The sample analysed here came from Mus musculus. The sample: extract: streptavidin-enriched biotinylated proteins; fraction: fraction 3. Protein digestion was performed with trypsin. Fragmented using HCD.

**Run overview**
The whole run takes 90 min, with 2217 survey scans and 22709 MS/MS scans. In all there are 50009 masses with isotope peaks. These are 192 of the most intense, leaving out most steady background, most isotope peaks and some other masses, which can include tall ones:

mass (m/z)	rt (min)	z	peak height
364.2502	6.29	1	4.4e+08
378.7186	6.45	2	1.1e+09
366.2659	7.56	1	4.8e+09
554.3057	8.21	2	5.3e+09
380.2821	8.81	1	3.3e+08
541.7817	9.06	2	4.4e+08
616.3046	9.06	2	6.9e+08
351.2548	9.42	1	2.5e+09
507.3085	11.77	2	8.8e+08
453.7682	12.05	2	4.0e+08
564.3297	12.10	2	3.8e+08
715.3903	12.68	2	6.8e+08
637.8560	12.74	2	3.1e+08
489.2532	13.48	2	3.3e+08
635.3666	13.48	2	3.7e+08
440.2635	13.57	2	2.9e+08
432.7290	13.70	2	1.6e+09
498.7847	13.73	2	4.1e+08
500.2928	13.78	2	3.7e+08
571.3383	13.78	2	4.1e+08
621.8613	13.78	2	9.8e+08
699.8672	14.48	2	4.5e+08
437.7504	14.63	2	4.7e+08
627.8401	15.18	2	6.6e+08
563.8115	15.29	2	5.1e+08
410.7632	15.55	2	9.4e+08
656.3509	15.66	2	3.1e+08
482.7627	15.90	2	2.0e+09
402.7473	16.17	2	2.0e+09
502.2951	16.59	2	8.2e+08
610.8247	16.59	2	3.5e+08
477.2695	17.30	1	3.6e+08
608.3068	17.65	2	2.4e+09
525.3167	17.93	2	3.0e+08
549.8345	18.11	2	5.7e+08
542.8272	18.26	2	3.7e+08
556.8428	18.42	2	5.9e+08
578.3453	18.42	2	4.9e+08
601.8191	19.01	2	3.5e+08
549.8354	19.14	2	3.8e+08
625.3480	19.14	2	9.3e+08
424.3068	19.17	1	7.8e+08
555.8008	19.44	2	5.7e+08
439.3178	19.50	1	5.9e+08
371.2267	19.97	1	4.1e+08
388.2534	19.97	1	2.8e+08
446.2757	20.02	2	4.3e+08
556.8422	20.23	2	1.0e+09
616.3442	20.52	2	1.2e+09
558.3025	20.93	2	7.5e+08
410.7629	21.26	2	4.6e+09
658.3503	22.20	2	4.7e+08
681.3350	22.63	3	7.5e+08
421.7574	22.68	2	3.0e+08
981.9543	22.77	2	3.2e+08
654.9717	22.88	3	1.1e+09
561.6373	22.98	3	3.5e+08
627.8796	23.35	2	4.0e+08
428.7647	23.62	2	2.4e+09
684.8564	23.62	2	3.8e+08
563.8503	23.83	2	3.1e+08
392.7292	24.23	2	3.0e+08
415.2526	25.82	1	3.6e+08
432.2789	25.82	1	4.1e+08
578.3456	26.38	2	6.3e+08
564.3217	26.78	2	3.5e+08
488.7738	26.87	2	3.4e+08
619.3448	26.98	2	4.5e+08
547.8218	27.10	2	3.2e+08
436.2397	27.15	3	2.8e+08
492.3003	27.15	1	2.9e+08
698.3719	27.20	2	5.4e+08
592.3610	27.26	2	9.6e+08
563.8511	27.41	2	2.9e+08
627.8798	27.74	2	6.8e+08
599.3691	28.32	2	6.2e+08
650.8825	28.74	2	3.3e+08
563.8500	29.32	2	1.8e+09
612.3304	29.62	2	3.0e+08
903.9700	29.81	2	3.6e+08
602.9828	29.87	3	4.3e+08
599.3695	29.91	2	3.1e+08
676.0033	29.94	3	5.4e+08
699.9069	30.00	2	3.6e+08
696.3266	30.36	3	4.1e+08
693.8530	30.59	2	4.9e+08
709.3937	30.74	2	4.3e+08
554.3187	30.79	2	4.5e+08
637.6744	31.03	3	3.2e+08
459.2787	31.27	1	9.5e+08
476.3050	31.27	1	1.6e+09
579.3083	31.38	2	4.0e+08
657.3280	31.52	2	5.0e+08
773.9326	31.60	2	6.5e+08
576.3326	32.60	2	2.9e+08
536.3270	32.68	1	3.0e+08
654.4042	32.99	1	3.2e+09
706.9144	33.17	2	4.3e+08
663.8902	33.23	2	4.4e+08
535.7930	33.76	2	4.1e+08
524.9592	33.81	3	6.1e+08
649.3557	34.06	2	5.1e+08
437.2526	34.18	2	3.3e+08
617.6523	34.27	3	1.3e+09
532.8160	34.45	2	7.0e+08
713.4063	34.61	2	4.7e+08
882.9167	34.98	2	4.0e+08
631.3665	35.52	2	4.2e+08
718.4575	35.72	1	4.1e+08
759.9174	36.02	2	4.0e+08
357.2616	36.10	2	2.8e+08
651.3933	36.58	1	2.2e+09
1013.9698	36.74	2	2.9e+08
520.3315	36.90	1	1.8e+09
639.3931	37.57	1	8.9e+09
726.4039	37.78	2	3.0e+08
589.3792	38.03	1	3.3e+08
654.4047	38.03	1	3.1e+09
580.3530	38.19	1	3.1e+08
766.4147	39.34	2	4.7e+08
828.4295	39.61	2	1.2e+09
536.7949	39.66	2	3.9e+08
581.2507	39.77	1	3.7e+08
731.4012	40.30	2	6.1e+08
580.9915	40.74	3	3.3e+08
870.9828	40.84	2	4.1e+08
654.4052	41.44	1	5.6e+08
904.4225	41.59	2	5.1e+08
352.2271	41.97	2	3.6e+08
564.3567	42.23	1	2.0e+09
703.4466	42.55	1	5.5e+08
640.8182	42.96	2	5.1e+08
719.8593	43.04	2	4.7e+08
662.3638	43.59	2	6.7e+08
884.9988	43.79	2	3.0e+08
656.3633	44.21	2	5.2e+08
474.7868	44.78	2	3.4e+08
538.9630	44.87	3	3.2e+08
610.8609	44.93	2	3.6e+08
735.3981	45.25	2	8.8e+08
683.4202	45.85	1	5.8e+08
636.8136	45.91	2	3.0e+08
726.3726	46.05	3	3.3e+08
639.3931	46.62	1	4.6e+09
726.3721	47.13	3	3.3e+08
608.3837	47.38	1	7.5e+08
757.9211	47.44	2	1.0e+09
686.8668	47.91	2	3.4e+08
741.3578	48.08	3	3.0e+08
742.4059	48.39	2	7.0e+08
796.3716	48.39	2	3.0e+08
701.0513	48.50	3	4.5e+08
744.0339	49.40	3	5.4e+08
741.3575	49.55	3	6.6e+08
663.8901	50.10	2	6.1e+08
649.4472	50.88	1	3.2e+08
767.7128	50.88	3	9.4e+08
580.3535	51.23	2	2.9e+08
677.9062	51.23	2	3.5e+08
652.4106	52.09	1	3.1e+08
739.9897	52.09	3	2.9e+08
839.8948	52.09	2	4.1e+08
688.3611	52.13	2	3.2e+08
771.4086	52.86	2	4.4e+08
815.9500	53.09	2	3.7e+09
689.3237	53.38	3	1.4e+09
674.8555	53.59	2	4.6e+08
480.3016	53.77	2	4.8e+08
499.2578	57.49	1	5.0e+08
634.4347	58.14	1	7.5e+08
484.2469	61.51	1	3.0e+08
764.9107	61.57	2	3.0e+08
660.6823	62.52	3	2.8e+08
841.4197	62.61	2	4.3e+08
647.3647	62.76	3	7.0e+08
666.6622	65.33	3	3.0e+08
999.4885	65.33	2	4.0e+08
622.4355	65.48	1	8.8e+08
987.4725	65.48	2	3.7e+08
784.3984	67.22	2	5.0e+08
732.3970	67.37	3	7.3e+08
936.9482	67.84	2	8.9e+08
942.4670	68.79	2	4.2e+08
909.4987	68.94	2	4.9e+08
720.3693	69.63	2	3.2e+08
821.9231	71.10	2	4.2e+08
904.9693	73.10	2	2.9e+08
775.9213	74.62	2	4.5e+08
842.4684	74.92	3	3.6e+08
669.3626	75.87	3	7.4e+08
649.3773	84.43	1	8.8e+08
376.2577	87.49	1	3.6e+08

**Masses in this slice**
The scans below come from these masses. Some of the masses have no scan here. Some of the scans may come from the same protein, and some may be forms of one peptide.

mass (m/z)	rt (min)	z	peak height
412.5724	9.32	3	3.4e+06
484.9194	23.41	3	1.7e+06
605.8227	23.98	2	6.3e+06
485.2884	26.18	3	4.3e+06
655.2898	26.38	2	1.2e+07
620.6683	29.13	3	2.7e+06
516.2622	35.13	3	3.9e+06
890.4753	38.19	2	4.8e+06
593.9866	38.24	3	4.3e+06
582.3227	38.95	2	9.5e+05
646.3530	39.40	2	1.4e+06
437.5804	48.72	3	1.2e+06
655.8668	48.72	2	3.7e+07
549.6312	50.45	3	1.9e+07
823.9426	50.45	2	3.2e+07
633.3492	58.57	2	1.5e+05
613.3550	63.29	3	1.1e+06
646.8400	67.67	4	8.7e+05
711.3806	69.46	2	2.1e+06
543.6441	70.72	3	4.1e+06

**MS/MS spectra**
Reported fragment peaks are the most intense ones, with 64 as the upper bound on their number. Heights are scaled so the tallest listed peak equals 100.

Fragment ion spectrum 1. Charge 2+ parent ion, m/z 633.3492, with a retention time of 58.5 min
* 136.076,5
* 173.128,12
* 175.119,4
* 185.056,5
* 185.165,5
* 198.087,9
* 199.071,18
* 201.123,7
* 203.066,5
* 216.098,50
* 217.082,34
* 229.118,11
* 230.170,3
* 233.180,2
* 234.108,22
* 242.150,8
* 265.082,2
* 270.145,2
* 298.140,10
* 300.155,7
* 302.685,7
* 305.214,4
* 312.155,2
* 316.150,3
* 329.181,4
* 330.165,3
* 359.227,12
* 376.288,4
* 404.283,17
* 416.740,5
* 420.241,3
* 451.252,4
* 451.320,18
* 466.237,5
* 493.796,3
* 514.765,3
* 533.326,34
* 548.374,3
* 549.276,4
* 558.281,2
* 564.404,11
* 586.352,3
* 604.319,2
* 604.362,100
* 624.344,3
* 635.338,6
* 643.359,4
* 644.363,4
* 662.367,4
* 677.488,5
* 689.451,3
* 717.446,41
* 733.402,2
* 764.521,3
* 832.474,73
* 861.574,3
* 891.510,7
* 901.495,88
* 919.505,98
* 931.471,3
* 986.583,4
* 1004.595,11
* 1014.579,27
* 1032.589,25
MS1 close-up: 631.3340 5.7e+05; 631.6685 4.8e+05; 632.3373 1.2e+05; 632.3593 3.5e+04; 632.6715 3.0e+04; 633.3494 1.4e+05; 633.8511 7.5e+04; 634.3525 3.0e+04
Fragment assignments: 234.108 is y2, 404.283 is b1, 533.326 is b2, 604.362 is b3, 717.446 is b4, 832.474 is b5, 919.505 is b6, 1032.589 is b7, 216.098 is y2-H2O, 217.082 is y2-NH3, 329.181 is y3-H2O, 330.165 is y3-NH3, 586.352 is b3-H2O, 901.495 is b6-H2O, 1014.579 is b7-H2O, 376.288 is a1, 689.451 is a4, 891.510 is a6, 1004.595 is a7, 624.344 is precursor-H2O++, 173.128 is internal SL-CO, 185.056 is internal DS-H2O, 201.123 is internal SL, 203.066 is internal DS, 229.118 is internal LD, 242.150 is internal LQ, 298.140 is internal LDS-H2O, 300.155 is internal ALD, 316.150 is internal LDS, 305.214 is tag ion
Shortlist:
- (tmtpro)-VEALDSLQS 0.99

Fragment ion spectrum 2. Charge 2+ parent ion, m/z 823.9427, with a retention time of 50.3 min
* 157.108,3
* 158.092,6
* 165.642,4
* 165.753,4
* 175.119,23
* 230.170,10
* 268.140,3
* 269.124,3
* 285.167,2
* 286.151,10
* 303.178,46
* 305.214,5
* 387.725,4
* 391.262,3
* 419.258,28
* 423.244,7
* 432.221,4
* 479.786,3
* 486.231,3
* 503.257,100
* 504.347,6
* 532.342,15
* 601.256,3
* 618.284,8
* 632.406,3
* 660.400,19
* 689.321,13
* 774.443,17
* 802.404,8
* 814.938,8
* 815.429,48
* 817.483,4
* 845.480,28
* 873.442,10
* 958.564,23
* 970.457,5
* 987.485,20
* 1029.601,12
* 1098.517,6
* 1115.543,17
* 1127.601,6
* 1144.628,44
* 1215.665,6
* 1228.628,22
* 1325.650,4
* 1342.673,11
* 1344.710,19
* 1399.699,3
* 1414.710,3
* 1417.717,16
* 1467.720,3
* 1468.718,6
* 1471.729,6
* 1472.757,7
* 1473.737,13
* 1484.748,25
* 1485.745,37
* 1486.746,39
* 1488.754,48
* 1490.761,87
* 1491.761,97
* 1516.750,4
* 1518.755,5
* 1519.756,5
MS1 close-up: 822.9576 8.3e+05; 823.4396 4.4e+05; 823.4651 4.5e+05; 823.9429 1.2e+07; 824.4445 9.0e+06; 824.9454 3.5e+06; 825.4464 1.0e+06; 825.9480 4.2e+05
Fragment assignments: 175.119 is y1, 303.178 is y2, 432.221 is y3, 503.257 is y4, 618.284 is y5, 689.321 is y6, 802.404 is y7, 873.442 is y8, 987.485 is y9, 1115.543 is y10, 1228.628 is y11, 419.258 is b1, 532.342 is b2, 660.400 is b3, 774.443 is b4, 845.480 is b5, 958.564 is b6, 1029.601 is b7, 1144.628 is b8, 1215.665 is b9, 1344.710 is b10, 1472.757 is b11, 157.108 is y1-H2O, 158.092 is y1-NH3, 285.167 is y2-H2O, 286.151 is y2-NH3, 486.231 is y4-NH3, 601.256 is y5-NH3, 970.457 is y9-NH3, 1098.517 is y10-NH3, 1127.601 is b8-NH3, 391.262 is a1, 504.347 is a2, 632.406 is a3, 817.483 is a5, 814.938 is precursor-H2O++, 815.429 is precursor-NH3++, 305.214 is tag ion
Shortlist:
- (tmtpro)-NLQNAIADAEQR 0.99

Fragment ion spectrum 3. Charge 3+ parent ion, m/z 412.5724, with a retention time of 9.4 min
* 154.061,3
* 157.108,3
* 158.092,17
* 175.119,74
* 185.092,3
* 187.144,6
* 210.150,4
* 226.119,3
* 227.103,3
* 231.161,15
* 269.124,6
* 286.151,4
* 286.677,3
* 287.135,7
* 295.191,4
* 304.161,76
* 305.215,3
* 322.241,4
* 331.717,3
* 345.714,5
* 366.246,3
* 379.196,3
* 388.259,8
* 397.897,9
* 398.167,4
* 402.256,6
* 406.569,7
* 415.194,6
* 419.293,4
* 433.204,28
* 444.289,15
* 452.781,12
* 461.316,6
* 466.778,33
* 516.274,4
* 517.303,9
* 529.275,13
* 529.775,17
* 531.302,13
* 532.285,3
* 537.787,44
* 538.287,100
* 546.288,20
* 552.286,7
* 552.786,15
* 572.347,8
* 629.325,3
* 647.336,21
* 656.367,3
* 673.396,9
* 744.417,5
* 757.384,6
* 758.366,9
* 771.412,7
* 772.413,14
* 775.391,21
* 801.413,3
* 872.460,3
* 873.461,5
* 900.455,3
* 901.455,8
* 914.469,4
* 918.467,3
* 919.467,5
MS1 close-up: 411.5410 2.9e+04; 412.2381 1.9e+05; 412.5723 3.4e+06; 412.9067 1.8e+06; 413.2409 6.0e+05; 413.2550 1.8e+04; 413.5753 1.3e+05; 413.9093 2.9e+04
Fragment assignments: 175.119 is y1, 304.161 is y2, 433.204 is y3, 546.288 is y4, 647.336 is y5, 775.391 is y6, 461.316 is b1, 231.161 is b1++, 295.191 is b2++, 345.714 is b3++, 402.256 is b4++, 466.778 is b5++, 531.302 is b6++, 157.108 is y1-H2O, 158.092 is y1-NH3, 286.151 is y2-H2O, 287.135 is y2-NH3, 415.194 is y3-H2O, 629.325 is y5-H2O, 757.384 is y6-H2O, 758.366 is y6-NH3, 379.196 is y6-H2O++, 572.347 is b2-NH3, 286.677 is b2-NH3++, 673.396 is b3-NH3, 406.569 is precursor-H2O+++, 305.215 is tag ion
Shortlist:
- (tmtpro)-RQTIEER 0.99

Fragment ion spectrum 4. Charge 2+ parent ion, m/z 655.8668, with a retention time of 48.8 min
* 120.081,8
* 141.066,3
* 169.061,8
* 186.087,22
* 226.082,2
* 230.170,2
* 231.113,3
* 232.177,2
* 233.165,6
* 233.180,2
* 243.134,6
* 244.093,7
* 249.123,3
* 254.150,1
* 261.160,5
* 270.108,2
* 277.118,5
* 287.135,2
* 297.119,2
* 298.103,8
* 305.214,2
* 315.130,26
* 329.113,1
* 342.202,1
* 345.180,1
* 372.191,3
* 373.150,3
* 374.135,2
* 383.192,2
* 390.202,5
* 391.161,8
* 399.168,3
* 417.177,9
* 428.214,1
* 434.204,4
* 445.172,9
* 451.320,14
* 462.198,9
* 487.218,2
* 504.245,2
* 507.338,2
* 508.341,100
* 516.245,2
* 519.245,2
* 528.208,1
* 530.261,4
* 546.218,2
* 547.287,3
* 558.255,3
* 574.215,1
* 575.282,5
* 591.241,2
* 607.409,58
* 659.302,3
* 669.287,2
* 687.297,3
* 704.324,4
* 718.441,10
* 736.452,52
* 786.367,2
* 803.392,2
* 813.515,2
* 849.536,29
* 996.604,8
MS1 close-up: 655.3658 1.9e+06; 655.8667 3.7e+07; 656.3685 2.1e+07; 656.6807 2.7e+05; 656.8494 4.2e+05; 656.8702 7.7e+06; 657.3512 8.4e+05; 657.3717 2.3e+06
Fragment assignments: 451.320 is y1, 508.341 is y2, 607.409 is y3, 736.452 is y4, 849.536 is y5, 996.604 is y6, 186.087 is b2, 315.130 is b3, 462.198 is b4, 575.282 is b5, 704.324 is b6, 803.392 is b7, 718.441 is y4-H2O, 169.061 is b2-NH3, 297.119 is b3-H2O, 298.103 is b3-NH3, 445.172 is b4-NH3, 558.255 is b5-NH3, 687.297 is b6-NH3, 786.367 is b7-NH3, 287.135 is a3, 434.204 is a4, 547.287 is a5, 226.082 is internal NE-H2O, 233.165 is internal FL-CO, 243.134 is internal LE, 244.093 is internal NE, 249.123 is internal EF-CO, 261.160 is internal FL, 277.118 is internal EF, 342.202 is internal LEV, 372.191 is internal EFL-H2O, 373.150 is internal NEF-H2O, 390.202 is internal EFL, 391.161 is internal NEF, 504.245 is internal NEFL, 519.245 is internal EFLE, 120.081 is immonium F, 305.214 is tag ion
Shortlist:
- ANEFLEVGK(tmtpro) 0.99

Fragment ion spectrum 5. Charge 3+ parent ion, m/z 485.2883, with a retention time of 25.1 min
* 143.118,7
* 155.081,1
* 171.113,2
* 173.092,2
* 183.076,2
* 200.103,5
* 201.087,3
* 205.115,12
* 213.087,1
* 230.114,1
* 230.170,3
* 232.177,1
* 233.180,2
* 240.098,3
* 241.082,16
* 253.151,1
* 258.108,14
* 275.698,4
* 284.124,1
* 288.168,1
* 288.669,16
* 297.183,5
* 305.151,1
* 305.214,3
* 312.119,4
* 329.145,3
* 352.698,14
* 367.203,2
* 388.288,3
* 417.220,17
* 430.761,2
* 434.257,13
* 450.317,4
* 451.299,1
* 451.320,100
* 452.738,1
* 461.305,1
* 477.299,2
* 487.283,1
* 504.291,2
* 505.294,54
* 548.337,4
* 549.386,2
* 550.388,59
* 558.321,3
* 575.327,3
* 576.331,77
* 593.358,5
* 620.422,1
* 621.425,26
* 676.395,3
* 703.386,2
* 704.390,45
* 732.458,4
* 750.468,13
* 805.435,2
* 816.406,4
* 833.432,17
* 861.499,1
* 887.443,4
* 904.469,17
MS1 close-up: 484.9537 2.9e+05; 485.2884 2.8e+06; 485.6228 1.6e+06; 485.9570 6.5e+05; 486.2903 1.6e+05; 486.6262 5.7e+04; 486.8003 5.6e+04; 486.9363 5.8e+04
Fragment assignments: 451.320 is y1, 550.388 is y2, 275.698 is y2++, 621.425 is y3, 750.468 is y4, 434.257 is b1, 505.294 is b2, 576.331 is b3, 704.390 is b4, 833.432 is b5, 904.469 is b6, 732.458 is y4-H2O, 861.499 is y5-NH3, 430.761 is y5-H2O++, 487.283 is b2-H2O, 558.321 is b3-H2O, 816.406 is b5-NH3, 887.443 is b6-NH3, 477.299 is a2, 548.337 is a3, 676.395 is a4, 805.435 is a5, 143.118 is internal AV-CO, 171.113 is internal AV, 173.092 is internal EA-CO, 183.076 is internal EA-H2O, 200.103 is internal AQ, 201.087 is internal EA, 230.114 is internal QE-CO, 240.098 is internal QE-H2O, 258.108 is internal QE, 329.145 is internal AQE, 305.214 is tag ion
Shortlist:
- (tmtpro)-EAAQEAVK(tmtpro) 0.99

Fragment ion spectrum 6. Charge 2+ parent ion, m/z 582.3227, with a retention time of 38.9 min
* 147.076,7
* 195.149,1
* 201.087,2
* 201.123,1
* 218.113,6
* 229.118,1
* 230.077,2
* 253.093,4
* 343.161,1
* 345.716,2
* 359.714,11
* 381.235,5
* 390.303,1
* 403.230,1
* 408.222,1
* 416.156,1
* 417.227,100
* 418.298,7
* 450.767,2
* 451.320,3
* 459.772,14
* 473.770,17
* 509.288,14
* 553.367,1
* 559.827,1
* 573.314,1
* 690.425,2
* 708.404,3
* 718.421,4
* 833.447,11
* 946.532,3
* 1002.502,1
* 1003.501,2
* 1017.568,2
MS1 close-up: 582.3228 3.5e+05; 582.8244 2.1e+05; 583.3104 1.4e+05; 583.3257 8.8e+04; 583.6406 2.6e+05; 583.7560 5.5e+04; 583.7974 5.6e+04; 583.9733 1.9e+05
Fragment assignments: 147.076 is y1, 218.113 is y2, 418.298 is b1, 718.421 is b3, 833.447 is b4, 417.227 is b4++, 946.532 is b5, 473.770 is b5++, 1017.568 is b6, 509.288 is b6++, 201.087 is y2-NH3, 408.222 is b4-H2O++, 390.303 is a1, 553.367 is a2, 690.425 is a3, 573.314 is precursor-H2O++, 201.123 is internal DI-CO, 229.118 is internal DI, 253.093 is internal HD, 416.156 is internal YHD
Shortlist:
- (tmtpro)-LYHDIAQ 0.95

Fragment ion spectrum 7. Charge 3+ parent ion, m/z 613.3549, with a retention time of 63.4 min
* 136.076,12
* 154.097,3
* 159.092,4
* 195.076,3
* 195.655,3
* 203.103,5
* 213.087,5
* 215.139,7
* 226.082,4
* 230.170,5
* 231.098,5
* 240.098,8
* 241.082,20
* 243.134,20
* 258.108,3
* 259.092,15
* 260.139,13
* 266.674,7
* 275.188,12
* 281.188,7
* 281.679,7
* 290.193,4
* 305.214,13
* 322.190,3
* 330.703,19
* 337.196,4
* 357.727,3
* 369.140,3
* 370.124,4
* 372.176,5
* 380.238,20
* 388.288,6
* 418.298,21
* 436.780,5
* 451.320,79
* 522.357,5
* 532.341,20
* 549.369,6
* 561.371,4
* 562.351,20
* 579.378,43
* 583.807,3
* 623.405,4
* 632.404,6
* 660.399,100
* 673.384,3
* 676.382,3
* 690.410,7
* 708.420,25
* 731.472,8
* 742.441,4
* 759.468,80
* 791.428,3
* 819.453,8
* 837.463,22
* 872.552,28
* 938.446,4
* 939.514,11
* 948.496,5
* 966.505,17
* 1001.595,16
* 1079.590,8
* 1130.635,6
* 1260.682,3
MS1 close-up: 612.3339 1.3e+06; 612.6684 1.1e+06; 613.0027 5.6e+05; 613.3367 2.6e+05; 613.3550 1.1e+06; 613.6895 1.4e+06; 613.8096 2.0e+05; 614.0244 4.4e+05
Fragment assignments: 451.320 is y1, 579.378 is y2, 290.193 is y2++, 708.420 is y3, 837.463 is y4, 966.505 is y5, 1079.590 is y6, 418.298 is b1, 532.341 is b2, 660.399 is b3, 759.468 is b4, 872.552 is b5, 1001.595 is b6, 1130.635 is b7, 561.371 is y2-H2O, 562.351 is y2-NH3, 281.679 is y2-NH3++, 690.410 is y3-H2O, 819.453 is y4-H2O, 948.496 is y5-H2O, 742.441 is b4-NH3, 632.404 is a3, 731.472 is a4, 215.139 is internal LE-CO, 231.098 is internal EE-CO, 240.098 is internal EQ-H2O, 241.082 is internal EE-H2O, 243.134 is internal LE, 258.108 is internal EQ, 259.092 is internal EE, 372.176 is internal LEE, 305.214 is tag ion
Shortlist:
- (tmtpro)-LNQVLEEEQK(tmtpro) 0.99

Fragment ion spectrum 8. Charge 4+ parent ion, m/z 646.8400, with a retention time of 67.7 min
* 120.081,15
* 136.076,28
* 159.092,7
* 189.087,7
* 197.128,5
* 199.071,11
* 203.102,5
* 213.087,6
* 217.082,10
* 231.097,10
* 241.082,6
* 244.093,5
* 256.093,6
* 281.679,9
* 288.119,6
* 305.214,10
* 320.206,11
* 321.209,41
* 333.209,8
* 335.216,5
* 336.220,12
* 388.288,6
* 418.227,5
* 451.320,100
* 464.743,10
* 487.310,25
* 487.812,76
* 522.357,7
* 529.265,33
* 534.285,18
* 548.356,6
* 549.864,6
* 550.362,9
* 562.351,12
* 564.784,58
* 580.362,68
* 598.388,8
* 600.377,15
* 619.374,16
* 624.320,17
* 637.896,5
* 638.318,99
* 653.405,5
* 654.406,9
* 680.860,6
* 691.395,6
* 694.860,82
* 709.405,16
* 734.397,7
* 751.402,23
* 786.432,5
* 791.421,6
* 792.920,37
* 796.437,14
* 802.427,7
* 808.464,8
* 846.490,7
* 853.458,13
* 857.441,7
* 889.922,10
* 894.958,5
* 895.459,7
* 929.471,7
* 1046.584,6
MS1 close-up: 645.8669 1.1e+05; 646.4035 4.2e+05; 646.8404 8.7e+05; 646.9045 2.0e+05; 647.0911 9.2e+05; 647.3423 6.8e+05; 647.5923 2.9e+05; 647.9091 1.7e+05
Fragment assignments: 451.320 is y1, 580.362 is y2, 709.405 is y3, 796.437 is y4, 853.458 is y5, 619.374 is b4, 734.397 is b5, 791.421 is b6, 464.743 is b7++, 529.265 is b8++, 564.784 is b9++, 638.318 is b10++, 694.860 is b11++, 751.402 is b12++, 894.958 is b15++, 562.351 is y2-H2O, 281.679 is y2-H2O++, 691.395 is y3-H2O, 418.227 is y5-H2O++, 792.920 is b13-H2O++, 857.441 is b14-H2O++, 929.471 is b16-H2O++, 189.087 is internal TD-CO, 199.071 is internal TD-H2O, 203.102 is internal TE-CO, 213.087 is internal TE-H2O, 217.082 is internal TD, 231.097 is internal TE, 288.119 is internal TEG, 120.081 is immonium F, 305.214 is tag ion, 895.459 is b15++ 13C
Shortlist:
- (tmtpro)-VGGTDGHEAFLLTEGSEEK(tmtpro) 0.99

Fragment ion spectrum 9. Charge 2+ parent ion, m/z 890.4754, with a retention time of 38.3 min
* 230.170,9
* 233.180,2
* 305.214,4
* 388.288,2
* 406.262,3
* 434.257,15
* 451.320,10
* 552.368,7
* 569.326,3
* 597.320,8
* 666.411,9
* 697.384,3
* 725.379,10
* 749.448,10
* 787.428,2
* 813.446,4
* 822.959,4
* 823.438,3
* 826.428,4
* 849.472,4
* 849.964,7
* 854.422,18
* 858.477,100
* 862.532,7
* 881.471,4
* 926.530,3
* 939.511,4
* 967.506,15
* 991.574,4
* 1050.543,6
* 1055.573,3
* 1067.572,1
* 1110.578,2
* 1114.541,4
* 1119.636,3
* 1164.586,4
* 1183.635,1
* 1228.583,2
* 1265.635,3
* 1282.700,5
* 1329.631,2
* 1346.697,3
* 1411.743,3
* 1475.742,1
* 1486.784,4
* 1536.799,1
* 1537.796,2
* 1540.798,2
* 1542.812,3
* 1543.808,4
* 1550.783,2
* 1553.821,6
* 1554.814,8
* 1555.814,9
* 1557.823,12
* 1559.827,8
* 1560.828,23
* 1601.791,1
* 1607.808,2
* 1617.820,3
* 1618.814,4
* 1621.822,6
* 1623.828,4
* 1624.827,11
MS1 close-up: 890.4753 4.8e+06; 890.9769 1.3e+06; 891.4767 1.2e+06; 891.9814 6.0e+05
Fragment assignments: 451.320 is y1, 552.368 is y2, 666.411 is y3, 813.446 is y4, 926.530 is y5, 1055.573 is y6, 1183.635 is y7, 1346.697 is y8, 434.257 is b1, 597.320 is b2, 725.379 is b3, 854.422 is b4, 967.506 is b5, 1114.541 is b6, 1228.583 is b7, 1329.631 is b8, 749.448 is y4-CH4SO, 862.532 is y5-CH4SO, 991.574 is y6-CH4SO, 1119.636 is y7-CH4SO, 1282.700 is y8-CH4SO, 1050.543 is b6-CH4SO, 1164.586 is b7-CH4SO, 1265.635 is b8-CH4SO, 406.262 is a1, 569.326 is a2, 697.384 is a3, 826.428 is a4, 939.511 is a5, 858.477 is precursor-CH4SO++, 881.471 is precursor-H2O++, 305.214 is tag ion
Shortlist:
- (tmtpro)-EYQELM(ox)NTK(tmtpro) 0.99

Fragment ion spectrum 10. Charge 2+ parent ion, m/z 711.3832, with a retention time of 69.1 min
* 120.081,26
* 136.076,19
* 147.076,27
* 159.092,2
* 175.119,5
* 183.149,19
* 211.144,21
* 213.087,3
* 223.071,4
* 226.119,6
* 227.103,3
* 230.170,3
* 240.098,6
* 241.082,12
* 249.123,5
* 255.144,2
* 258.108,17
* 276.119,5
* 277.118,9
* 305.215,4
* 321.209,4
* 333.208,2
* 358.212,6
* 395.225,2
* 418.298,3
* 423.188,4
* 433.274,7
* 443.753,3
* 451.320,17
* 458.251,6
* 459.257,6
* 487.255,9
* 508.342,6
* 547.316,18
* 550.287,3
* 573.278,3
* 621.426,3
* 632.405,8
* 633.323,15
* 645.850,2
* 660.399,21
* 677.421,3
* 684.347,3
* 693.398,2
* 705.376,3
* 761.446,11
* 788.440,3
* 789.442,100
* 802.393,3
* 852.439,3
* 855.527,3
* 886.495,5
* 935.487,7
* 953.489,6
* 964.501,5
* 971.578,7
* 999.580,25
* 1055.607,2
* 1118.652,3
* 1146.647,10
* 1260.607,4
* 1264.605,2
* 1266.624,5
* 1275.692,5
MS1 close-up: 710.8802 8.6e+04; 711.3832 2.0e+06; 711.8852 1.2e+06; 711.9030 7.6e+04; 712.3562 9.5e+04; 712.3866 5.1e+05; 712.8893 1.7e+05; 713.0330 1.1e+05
Fragment assignments: 147.076 is y1, 276.119 is y2, 423.188 is y3, 633.323 is y5, 433.274 is b1, 547.316 is b2, 660.399 is b3, 789.442 is b4, 886.495 is b5, 999.580 is b6, 1146.647 is b7, 1275.692 is b8, 258.108 is y2-H2O, 632.405 is a3, 761.446 is a4, 1118.652 is a7, 183.149 is internal PL-CO, 211.144 is internal PL, 227.103 is internal EP, 249.123 is internal FE-CO, 277.118 is internal FE, 358.212 is internal PLF, 487.255 is internal EPLF, 120.081 is immonium F, 305.215 is tag ion
Shortlist:
- (tmtpro)-QNLEPLFEQ 0.99

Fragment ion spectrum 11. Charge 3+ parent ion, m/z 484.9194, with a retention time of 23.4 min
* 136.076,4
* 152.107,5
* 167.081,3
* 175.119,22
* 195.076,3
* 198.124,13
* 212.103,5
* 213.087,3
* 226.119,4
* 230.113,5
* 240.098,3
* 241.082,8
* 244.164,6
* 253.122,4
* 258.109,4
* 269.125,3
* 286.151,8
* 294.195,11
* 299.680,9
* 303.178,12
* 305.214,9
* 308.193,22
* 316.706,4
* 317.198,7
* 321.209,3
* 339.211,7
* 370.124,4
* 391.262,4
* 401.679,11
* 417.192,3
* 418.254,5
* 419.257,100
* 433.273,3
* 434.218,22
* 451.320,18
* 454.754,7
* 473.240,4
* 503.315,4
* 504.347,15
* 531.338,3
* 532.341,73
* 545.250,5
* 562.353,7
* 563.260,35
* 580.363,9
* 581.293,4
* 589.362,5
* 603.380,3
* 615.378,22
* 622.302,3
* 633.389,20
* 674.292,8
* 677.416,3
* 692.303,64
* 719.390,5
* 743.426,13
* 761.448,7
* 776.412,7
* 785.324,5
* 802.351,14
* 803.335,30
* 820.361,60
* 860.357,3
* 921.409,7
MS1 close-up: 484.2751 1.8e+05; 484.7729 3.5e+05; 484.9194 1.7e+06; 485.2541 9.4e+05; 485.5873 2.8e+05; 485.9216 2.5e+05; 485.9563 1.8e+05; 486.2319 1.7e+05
Fragment assignments: 175.119 is y1, 303.178 is y2, 434.218 is y3, 563.260 is y4, 692.303 is y5, 820.361 is y6, 921.409 is y7, 419.257 is b1, 532.341 is b2, 633.389 is b3, 761.448 is b4, 286.151 is y2-NH3, 417.192 is y3-NH3, 545.250 is y4-H2O, 674.292 is y5-H2O, 802.351 is y6-H2O, 803.335 is y6-NH3, 401.679 is y6-H2O++, 615.378 is b3-H2O, 391.262 is a1, 504.347 is a2, 212.103 is internal TQ-H2O, 230.113 is internal TQ, 240.098 is internal QE-H2O, 258.109 is internal QE, 305.214 is tag ion
Shortlist:
- (tmtpro)-NLTQEEMQR 0.99

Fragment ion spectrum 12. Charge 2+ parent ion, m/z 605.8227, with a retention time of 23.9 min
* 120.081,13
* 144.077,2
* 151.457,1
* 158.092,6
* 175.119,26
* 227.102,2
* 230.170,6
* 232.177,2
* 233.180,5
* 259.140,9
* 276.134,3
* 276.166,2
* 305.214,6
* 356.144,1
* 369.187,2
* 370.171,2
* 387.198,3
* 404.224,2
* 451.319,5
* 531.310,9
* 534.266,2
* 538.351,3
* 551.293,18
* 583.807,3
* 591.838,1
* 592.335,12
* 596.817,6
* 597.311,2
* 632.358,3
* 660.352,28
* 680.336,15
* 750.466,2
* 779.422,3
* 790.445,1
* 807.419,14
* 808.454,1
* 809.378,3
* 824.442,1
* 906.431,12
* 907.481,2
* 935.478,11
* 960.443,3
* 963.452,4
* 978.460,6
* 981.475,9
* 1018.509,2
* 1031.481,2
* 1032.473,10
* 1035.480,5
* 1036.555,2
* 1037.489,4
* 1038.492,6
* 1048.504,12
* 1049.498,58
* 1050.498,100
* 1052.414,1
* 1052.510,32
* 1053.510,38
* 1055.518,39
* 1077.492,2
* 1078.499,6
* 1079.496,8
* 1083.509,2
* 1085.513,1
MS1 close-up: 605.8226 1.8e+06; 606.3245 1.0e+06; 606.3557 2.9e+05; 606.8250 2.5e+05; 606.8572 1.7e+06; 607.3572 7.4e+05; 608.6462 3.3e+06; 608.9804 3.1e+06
Fragment assignments: 175.119 is y1, 276.166 is y2, 404.224 is y3, 551.293 is y4, 680.336 is y5, 809.378 is y6, 531.310 is b2, 660.352 is b3, 807.419 is b4, 935.478 is b5, 158.092 is y1-NH3, 259.140 is y2-NH3, 387.198 is y3-NH3, 534.266 is y4-NH3, 1018.509 is b6-H2O, 632.358 is a3, 779.422 is a4, 907.481 is a5, 596.817 is precursor-H2O++, 597.311 is precursor-NH3++, 120.081 is immonium F, 305.214 is tag ion
Shortlist:
- (tmtpro)-PEEFQTR 0.99

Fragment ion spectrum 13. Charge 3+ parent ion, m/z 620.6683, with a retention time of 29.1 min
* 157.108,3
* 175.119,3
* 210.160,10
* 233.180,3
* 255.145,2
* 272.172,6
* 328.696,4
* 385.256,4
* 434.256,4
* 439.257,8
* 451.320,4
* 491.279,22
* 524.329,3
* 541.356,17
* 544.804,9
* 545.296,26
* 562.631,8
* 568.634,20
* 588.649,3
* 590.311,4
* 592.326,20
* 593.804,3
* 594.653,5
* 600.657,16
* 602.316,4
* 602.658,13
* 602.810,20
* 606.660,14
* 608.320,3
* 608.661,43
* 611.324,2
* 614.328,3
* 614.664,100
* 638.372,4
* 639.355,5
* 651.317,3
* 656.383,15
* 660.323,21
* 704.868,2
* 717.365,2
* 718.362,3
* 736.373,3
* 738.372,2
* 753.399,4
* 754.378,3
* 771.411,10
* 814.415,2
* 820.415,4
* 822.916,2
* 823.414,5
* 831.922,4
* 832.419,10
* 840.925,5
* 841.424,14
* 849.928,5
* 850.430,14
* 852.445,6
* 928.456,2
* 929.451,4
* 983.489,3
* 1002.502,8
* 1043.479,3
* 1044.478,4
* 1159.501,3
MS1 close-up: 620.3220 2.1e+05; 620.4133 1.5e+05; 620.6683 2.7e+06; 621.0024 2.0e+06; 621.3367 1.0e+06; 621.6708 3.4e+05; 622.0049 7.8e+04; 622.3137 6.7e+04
Fragment assignments: 175.119 is y1, 272.172 is y2, 385.256 is y3, 541.356 is y4, 656.383 is y5, 328.696 is y5++, 771.411 is y6, 983.489 is y8, 434.256 is b1, 608.320 is b3, 439.257 is b5++, 545.296 is b7++, 602.810 is b8++, 660.323 is b9++, 738.372 is b10++, 157.108 is y1-H2O, 255.145 is y2-NH3, 524.329 is y4-NH3, 638.372 is y5-H2O, 639.355 is y5-NH3, 753.399 is y6-H2O, 754.378 is y6-NH3, 704.868 is y12-H2O++, 590.311 is b3-H2O, 593.804 is b8-H2O++, 651.317 is b9-H2O++, 614.664 is precursor-H2O+++
Shortlist:
- (tmtpro)-ESSLRPDDDRIPR 0.99

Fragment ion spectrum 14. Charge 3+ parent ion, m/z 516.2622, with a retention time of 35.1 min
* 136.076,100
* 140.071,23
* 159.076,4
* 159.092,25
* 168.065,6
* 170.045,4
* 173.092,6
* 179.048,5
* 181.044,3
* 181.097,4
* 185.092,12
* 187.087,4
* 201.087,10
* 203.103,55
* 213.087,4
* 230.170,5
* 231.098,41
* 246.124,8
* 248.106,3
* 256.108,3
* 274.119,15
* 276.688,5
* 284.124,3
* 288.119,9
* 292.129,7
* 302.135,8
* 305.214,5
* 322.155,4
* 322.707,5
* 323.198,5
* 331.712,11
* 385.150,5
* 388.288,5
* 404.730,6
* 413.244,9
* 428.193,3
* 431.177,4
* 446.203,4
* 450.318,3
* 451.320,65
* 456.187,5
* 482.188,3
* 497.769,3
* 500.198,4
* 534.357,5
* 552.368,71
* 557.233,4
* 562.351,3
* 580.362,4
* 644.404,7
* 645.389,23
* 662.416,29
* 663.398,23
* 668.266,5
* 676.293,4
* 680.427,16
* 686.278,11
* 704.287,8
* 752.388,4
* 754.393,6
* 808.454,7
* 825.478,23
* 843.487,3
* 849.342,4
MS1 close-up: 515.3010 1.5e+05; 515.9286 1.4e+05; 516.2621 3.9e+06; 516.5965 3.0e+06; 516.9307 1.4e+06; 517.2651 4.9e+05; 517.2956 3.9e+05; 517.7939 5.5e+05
Fragment assignments: 451.320 is y1, 552.368 is y2, 276.688 is y2++, 680.427 is y3, 843.487 is y4, 231.098 is b2, 302.135 is b3, 431.177 is b4, 704.287 is b6, 534.357 is y2-H2O, 662.416 is y3-H2O, 663.398 is y3-NH3, 331.712 is y3-H2O++, 825.478 is y4-H2O, 413.244 is y4-H2O++, 213.087 is b2-H2O, 284.124 is b3-H2O, 500.198 is b5-H2O, 686.278 is b6-H2O, 849.342 is b7-H2O, 203.103 is a2, 676.293 is a6, 173.092 is internal EA-CO, 201.087 is internal EA, 246.124 is internal SW-CO, 256.108 is internal SW-H2O, 274.119 is internal SW, 288.119 is internal AES, 292.129 is internal YQ, 136.076 is immonium Y, 159.092 is immonium W, 305.214 is tag ion
Shortlist:
- TEAESWYQTK(tmtpro) 0.99

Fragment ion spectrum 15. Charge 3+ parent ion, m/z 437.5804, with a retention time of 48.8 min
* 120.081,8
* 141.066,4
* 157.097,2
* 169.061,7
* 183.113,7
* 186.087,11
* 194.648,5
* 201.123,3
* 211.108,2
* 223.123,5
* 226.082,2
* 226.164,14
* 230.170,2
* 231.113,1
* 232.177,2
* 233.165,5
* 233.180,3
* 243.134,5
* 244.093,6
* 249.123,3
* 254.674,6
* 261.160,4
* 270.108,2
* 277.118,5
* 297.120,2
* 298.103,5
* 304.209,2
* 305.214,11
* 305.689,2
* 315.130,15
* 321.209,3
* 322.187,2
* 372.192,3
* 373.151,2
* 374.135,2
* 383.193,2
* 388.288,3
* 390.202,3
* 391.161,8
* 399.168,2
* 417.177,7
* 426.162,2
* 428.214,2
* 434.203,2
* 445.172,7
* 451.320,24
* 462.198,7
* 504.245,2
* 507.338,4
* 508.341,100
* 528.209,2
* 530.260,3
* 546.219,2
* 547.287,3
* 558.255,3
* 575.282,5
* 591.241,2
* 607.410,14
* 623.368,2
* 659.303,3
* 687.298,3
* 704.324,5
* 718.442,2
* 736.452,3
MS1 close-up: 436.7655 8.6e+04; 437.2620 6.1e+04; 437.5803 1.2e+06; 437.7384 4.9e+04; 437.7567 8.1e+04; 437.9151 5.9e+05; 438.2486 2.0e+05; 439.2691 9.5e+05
Same neutral mass as scan 4, in a different charge state and at about the same time. The peaks in common include that scan's b3, b4, b5, b6, y1, y2, y3 and y4.
Fragment assignments: 451.320 is y1, 226.164 is y1++, 508.341 is y2, 254.674 is y2++, 607.410 is y3, 304.209 is y3++, 736.452 is y4, 186.087 is b2, 315.130 is b3, 462.198 is b4, 575.282 is b5, 704.324 is b6, 718.442 is y4-H2O, 169.061 is b2-NH3, 297.120 is b3-H2O, 298.103 is b3-NH3, 445.172 is b4-NH3, 558.255 is b5-NH3, 687.298 is b6-NH3, 434.203 is a4, 547.287 is a5, 157.097 is internal VG, 226.082 is internal NE-H2O, 233.165 is internal FL-CO, 243.134 is internal LE, 244.093 is internal NE, 249.123 is internal EF-CO, 261.160 is internal FL, 277.118 is internal EF, 372.192 is internal EFL-H2O, 373.151 is internal NEF-H2O, 390.202 is internal EFL, 391.161 is internal NEF, 504.245 is internal NEFL, 120.081 is immonium F, 305.214 is tag ion
Shortlist:
- ANEFLEVGK(tmtpro) 0.99

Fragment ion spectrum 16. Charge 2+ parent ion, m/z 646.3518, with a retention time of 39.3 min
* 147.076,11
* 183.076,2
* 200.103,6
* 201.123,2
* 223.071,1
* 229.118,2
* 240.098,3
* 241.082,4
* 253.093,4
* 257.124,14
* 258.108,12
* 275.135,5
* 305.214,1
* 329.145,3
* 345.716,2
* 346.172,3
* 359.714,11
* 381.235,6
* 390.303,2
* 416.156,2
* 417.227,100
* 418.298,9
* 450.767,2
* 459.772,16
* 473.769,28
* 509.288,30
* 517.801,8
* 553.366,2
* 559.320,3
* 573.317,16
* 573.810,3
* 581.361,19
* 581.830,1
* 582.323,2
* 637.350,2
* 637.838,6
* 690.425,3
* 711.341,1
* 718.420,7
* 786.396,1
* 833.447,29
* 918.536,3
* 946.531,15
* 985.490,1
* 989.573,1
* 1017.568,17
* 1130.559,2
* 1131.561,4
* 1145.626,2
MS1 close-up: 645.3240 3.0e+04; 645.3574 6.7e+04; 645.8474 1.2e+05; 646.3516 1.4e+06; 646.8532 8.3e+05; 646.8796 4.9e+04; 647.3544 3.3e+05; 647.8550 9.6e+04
Relative to scan 6, the neutral mass is about 128.06 Da heavier. The peaks in common include that scan's b3, b4, b4++, b5, b5++, b6, b6++ and y1. Shifted by that mass: scan 6's y2 to 346.172 (y3 here).
Fragment assignments: 147.076 is y1, 275.135 is y2, 346.172 is y3, 711.341 is y6, 418.298 is b1, 581.361 is b2, 718.420 is b3, 833.447 is b4, 417.227 is b4++, 946.531 is b5, 473.769 is b5++, 1017.568 is b6, 509.288 is b6++, 1145.626 is b7, 573.317 is b7++, 257.124 is y2-H2O, 258.108 is y2-NH3, 329.145 is y3-NH3, 390.303 is a1, 553.366 is a2, 690.425 is a3, 918.536 is a5, 989.573 is a6, 637.350 is precursor-H2O++, 637.838 is precursor-NH3++, 200.103 is internal AQ, 201.123 is internal DI-CO, 229.118 is internal DI, 253.093 is internal HD, 416.156 is internal YHD, 305.214 is tag ion
Shortlist:
- (tmtpro)-LYHDIAQQ 0.99

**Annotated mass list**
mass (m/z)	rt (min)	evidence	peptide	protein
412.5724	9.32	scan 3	(tmtpro)-RQTIEER	Eif3a
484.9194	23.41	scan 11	(tmtpro)-NLTQEEMQR	Eif3a
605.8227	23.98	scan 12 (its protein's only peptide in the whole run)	(tmtpro)-PEEFQTR	Ctnna2 (rests on one peptide)
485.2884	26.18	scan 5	(tmtpro)-EAAQEAVK(tmtpro)	Hnrnpr
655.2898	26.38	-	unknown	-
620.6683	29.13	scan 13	(tmtpro)-ESSLRPDDDRIPR	Eif3a
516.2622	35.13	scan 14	TEAESWYQTK(tmtpro)	KRT5 of Homo sapiens (or a close relative), a contaminant
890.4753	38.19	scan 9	(tmtpro)-EYQELM(ox)NTK(tmtpro)	KRT5 of Homo sapiens (or a close relative), a contaminant
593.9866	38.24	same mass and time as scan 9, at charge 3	(tmtpro)-EYQELM(ox)NTK(tmtpro)	KRT5 of Homo sapiens (or a close relative), a contaminant
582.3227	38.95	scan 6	(tmtpro)-LYHDIAQ	Eif3a
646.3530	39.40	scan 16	(tmtpro)-LYHDIAQQ	Eif3a
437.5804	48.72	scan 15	ANEFLEVGK(tmtpro)	Eif3a
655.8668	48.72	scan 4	ANEFLEVGK(tmtpro)	Eif3a
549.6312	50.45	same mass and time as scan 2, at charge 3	(tmtpro)-NLQNAIADAEQR	KRT5 of Homo sapiens (or a close relative), a contaminant
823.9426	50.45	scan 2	(tmtpro)-NLQNAIADAEQR	KRT5 of Homo sapiens (or a close relative), a contaminant
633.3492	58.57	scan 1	(tmtpro)-VEALDSLQS	Mfn2
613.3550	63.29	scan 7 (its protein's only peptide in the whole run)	(tmtpro)-LNQVLEEEQK(tmtpro)	Coq9 (rests on one peptide)
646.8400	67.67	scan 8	(tmtpro)-VGGTDGHEAFLLTEGSEEK(tmtpro)	Mfn2
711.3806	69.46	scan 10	(tmtpro)-QNLEPLFEQ	KRT5 of Homo sapiens (or a close relative), a contaminant
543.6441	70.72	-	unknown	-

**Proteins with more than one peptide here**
- Scans 1 and 8: 2 peptides of Mitofusin-2 (Mfn2, Q80U63). These scans cover residues 136-154 and 721-729 of its 757 residues.
- Scans 2, 9, 10 and 14: 4 peptides of Keratin, type II cytoskeletal 5 (KRT5, P13647, Homo sapiens), a common contaminant. These scans cover residues 213-221, 355-364, 409-420 and 452-460 of its 590 residues.
- Scans 3, 4, 6, 11, 13, 15 and 16: 6 peptides of Eukaryotic translation initiation factor 3 subunit A (Eif3a, P23116). These scans cover residues 15-23, 173-180, 309-317, 572-578 and 947-959 of its 1344 residues.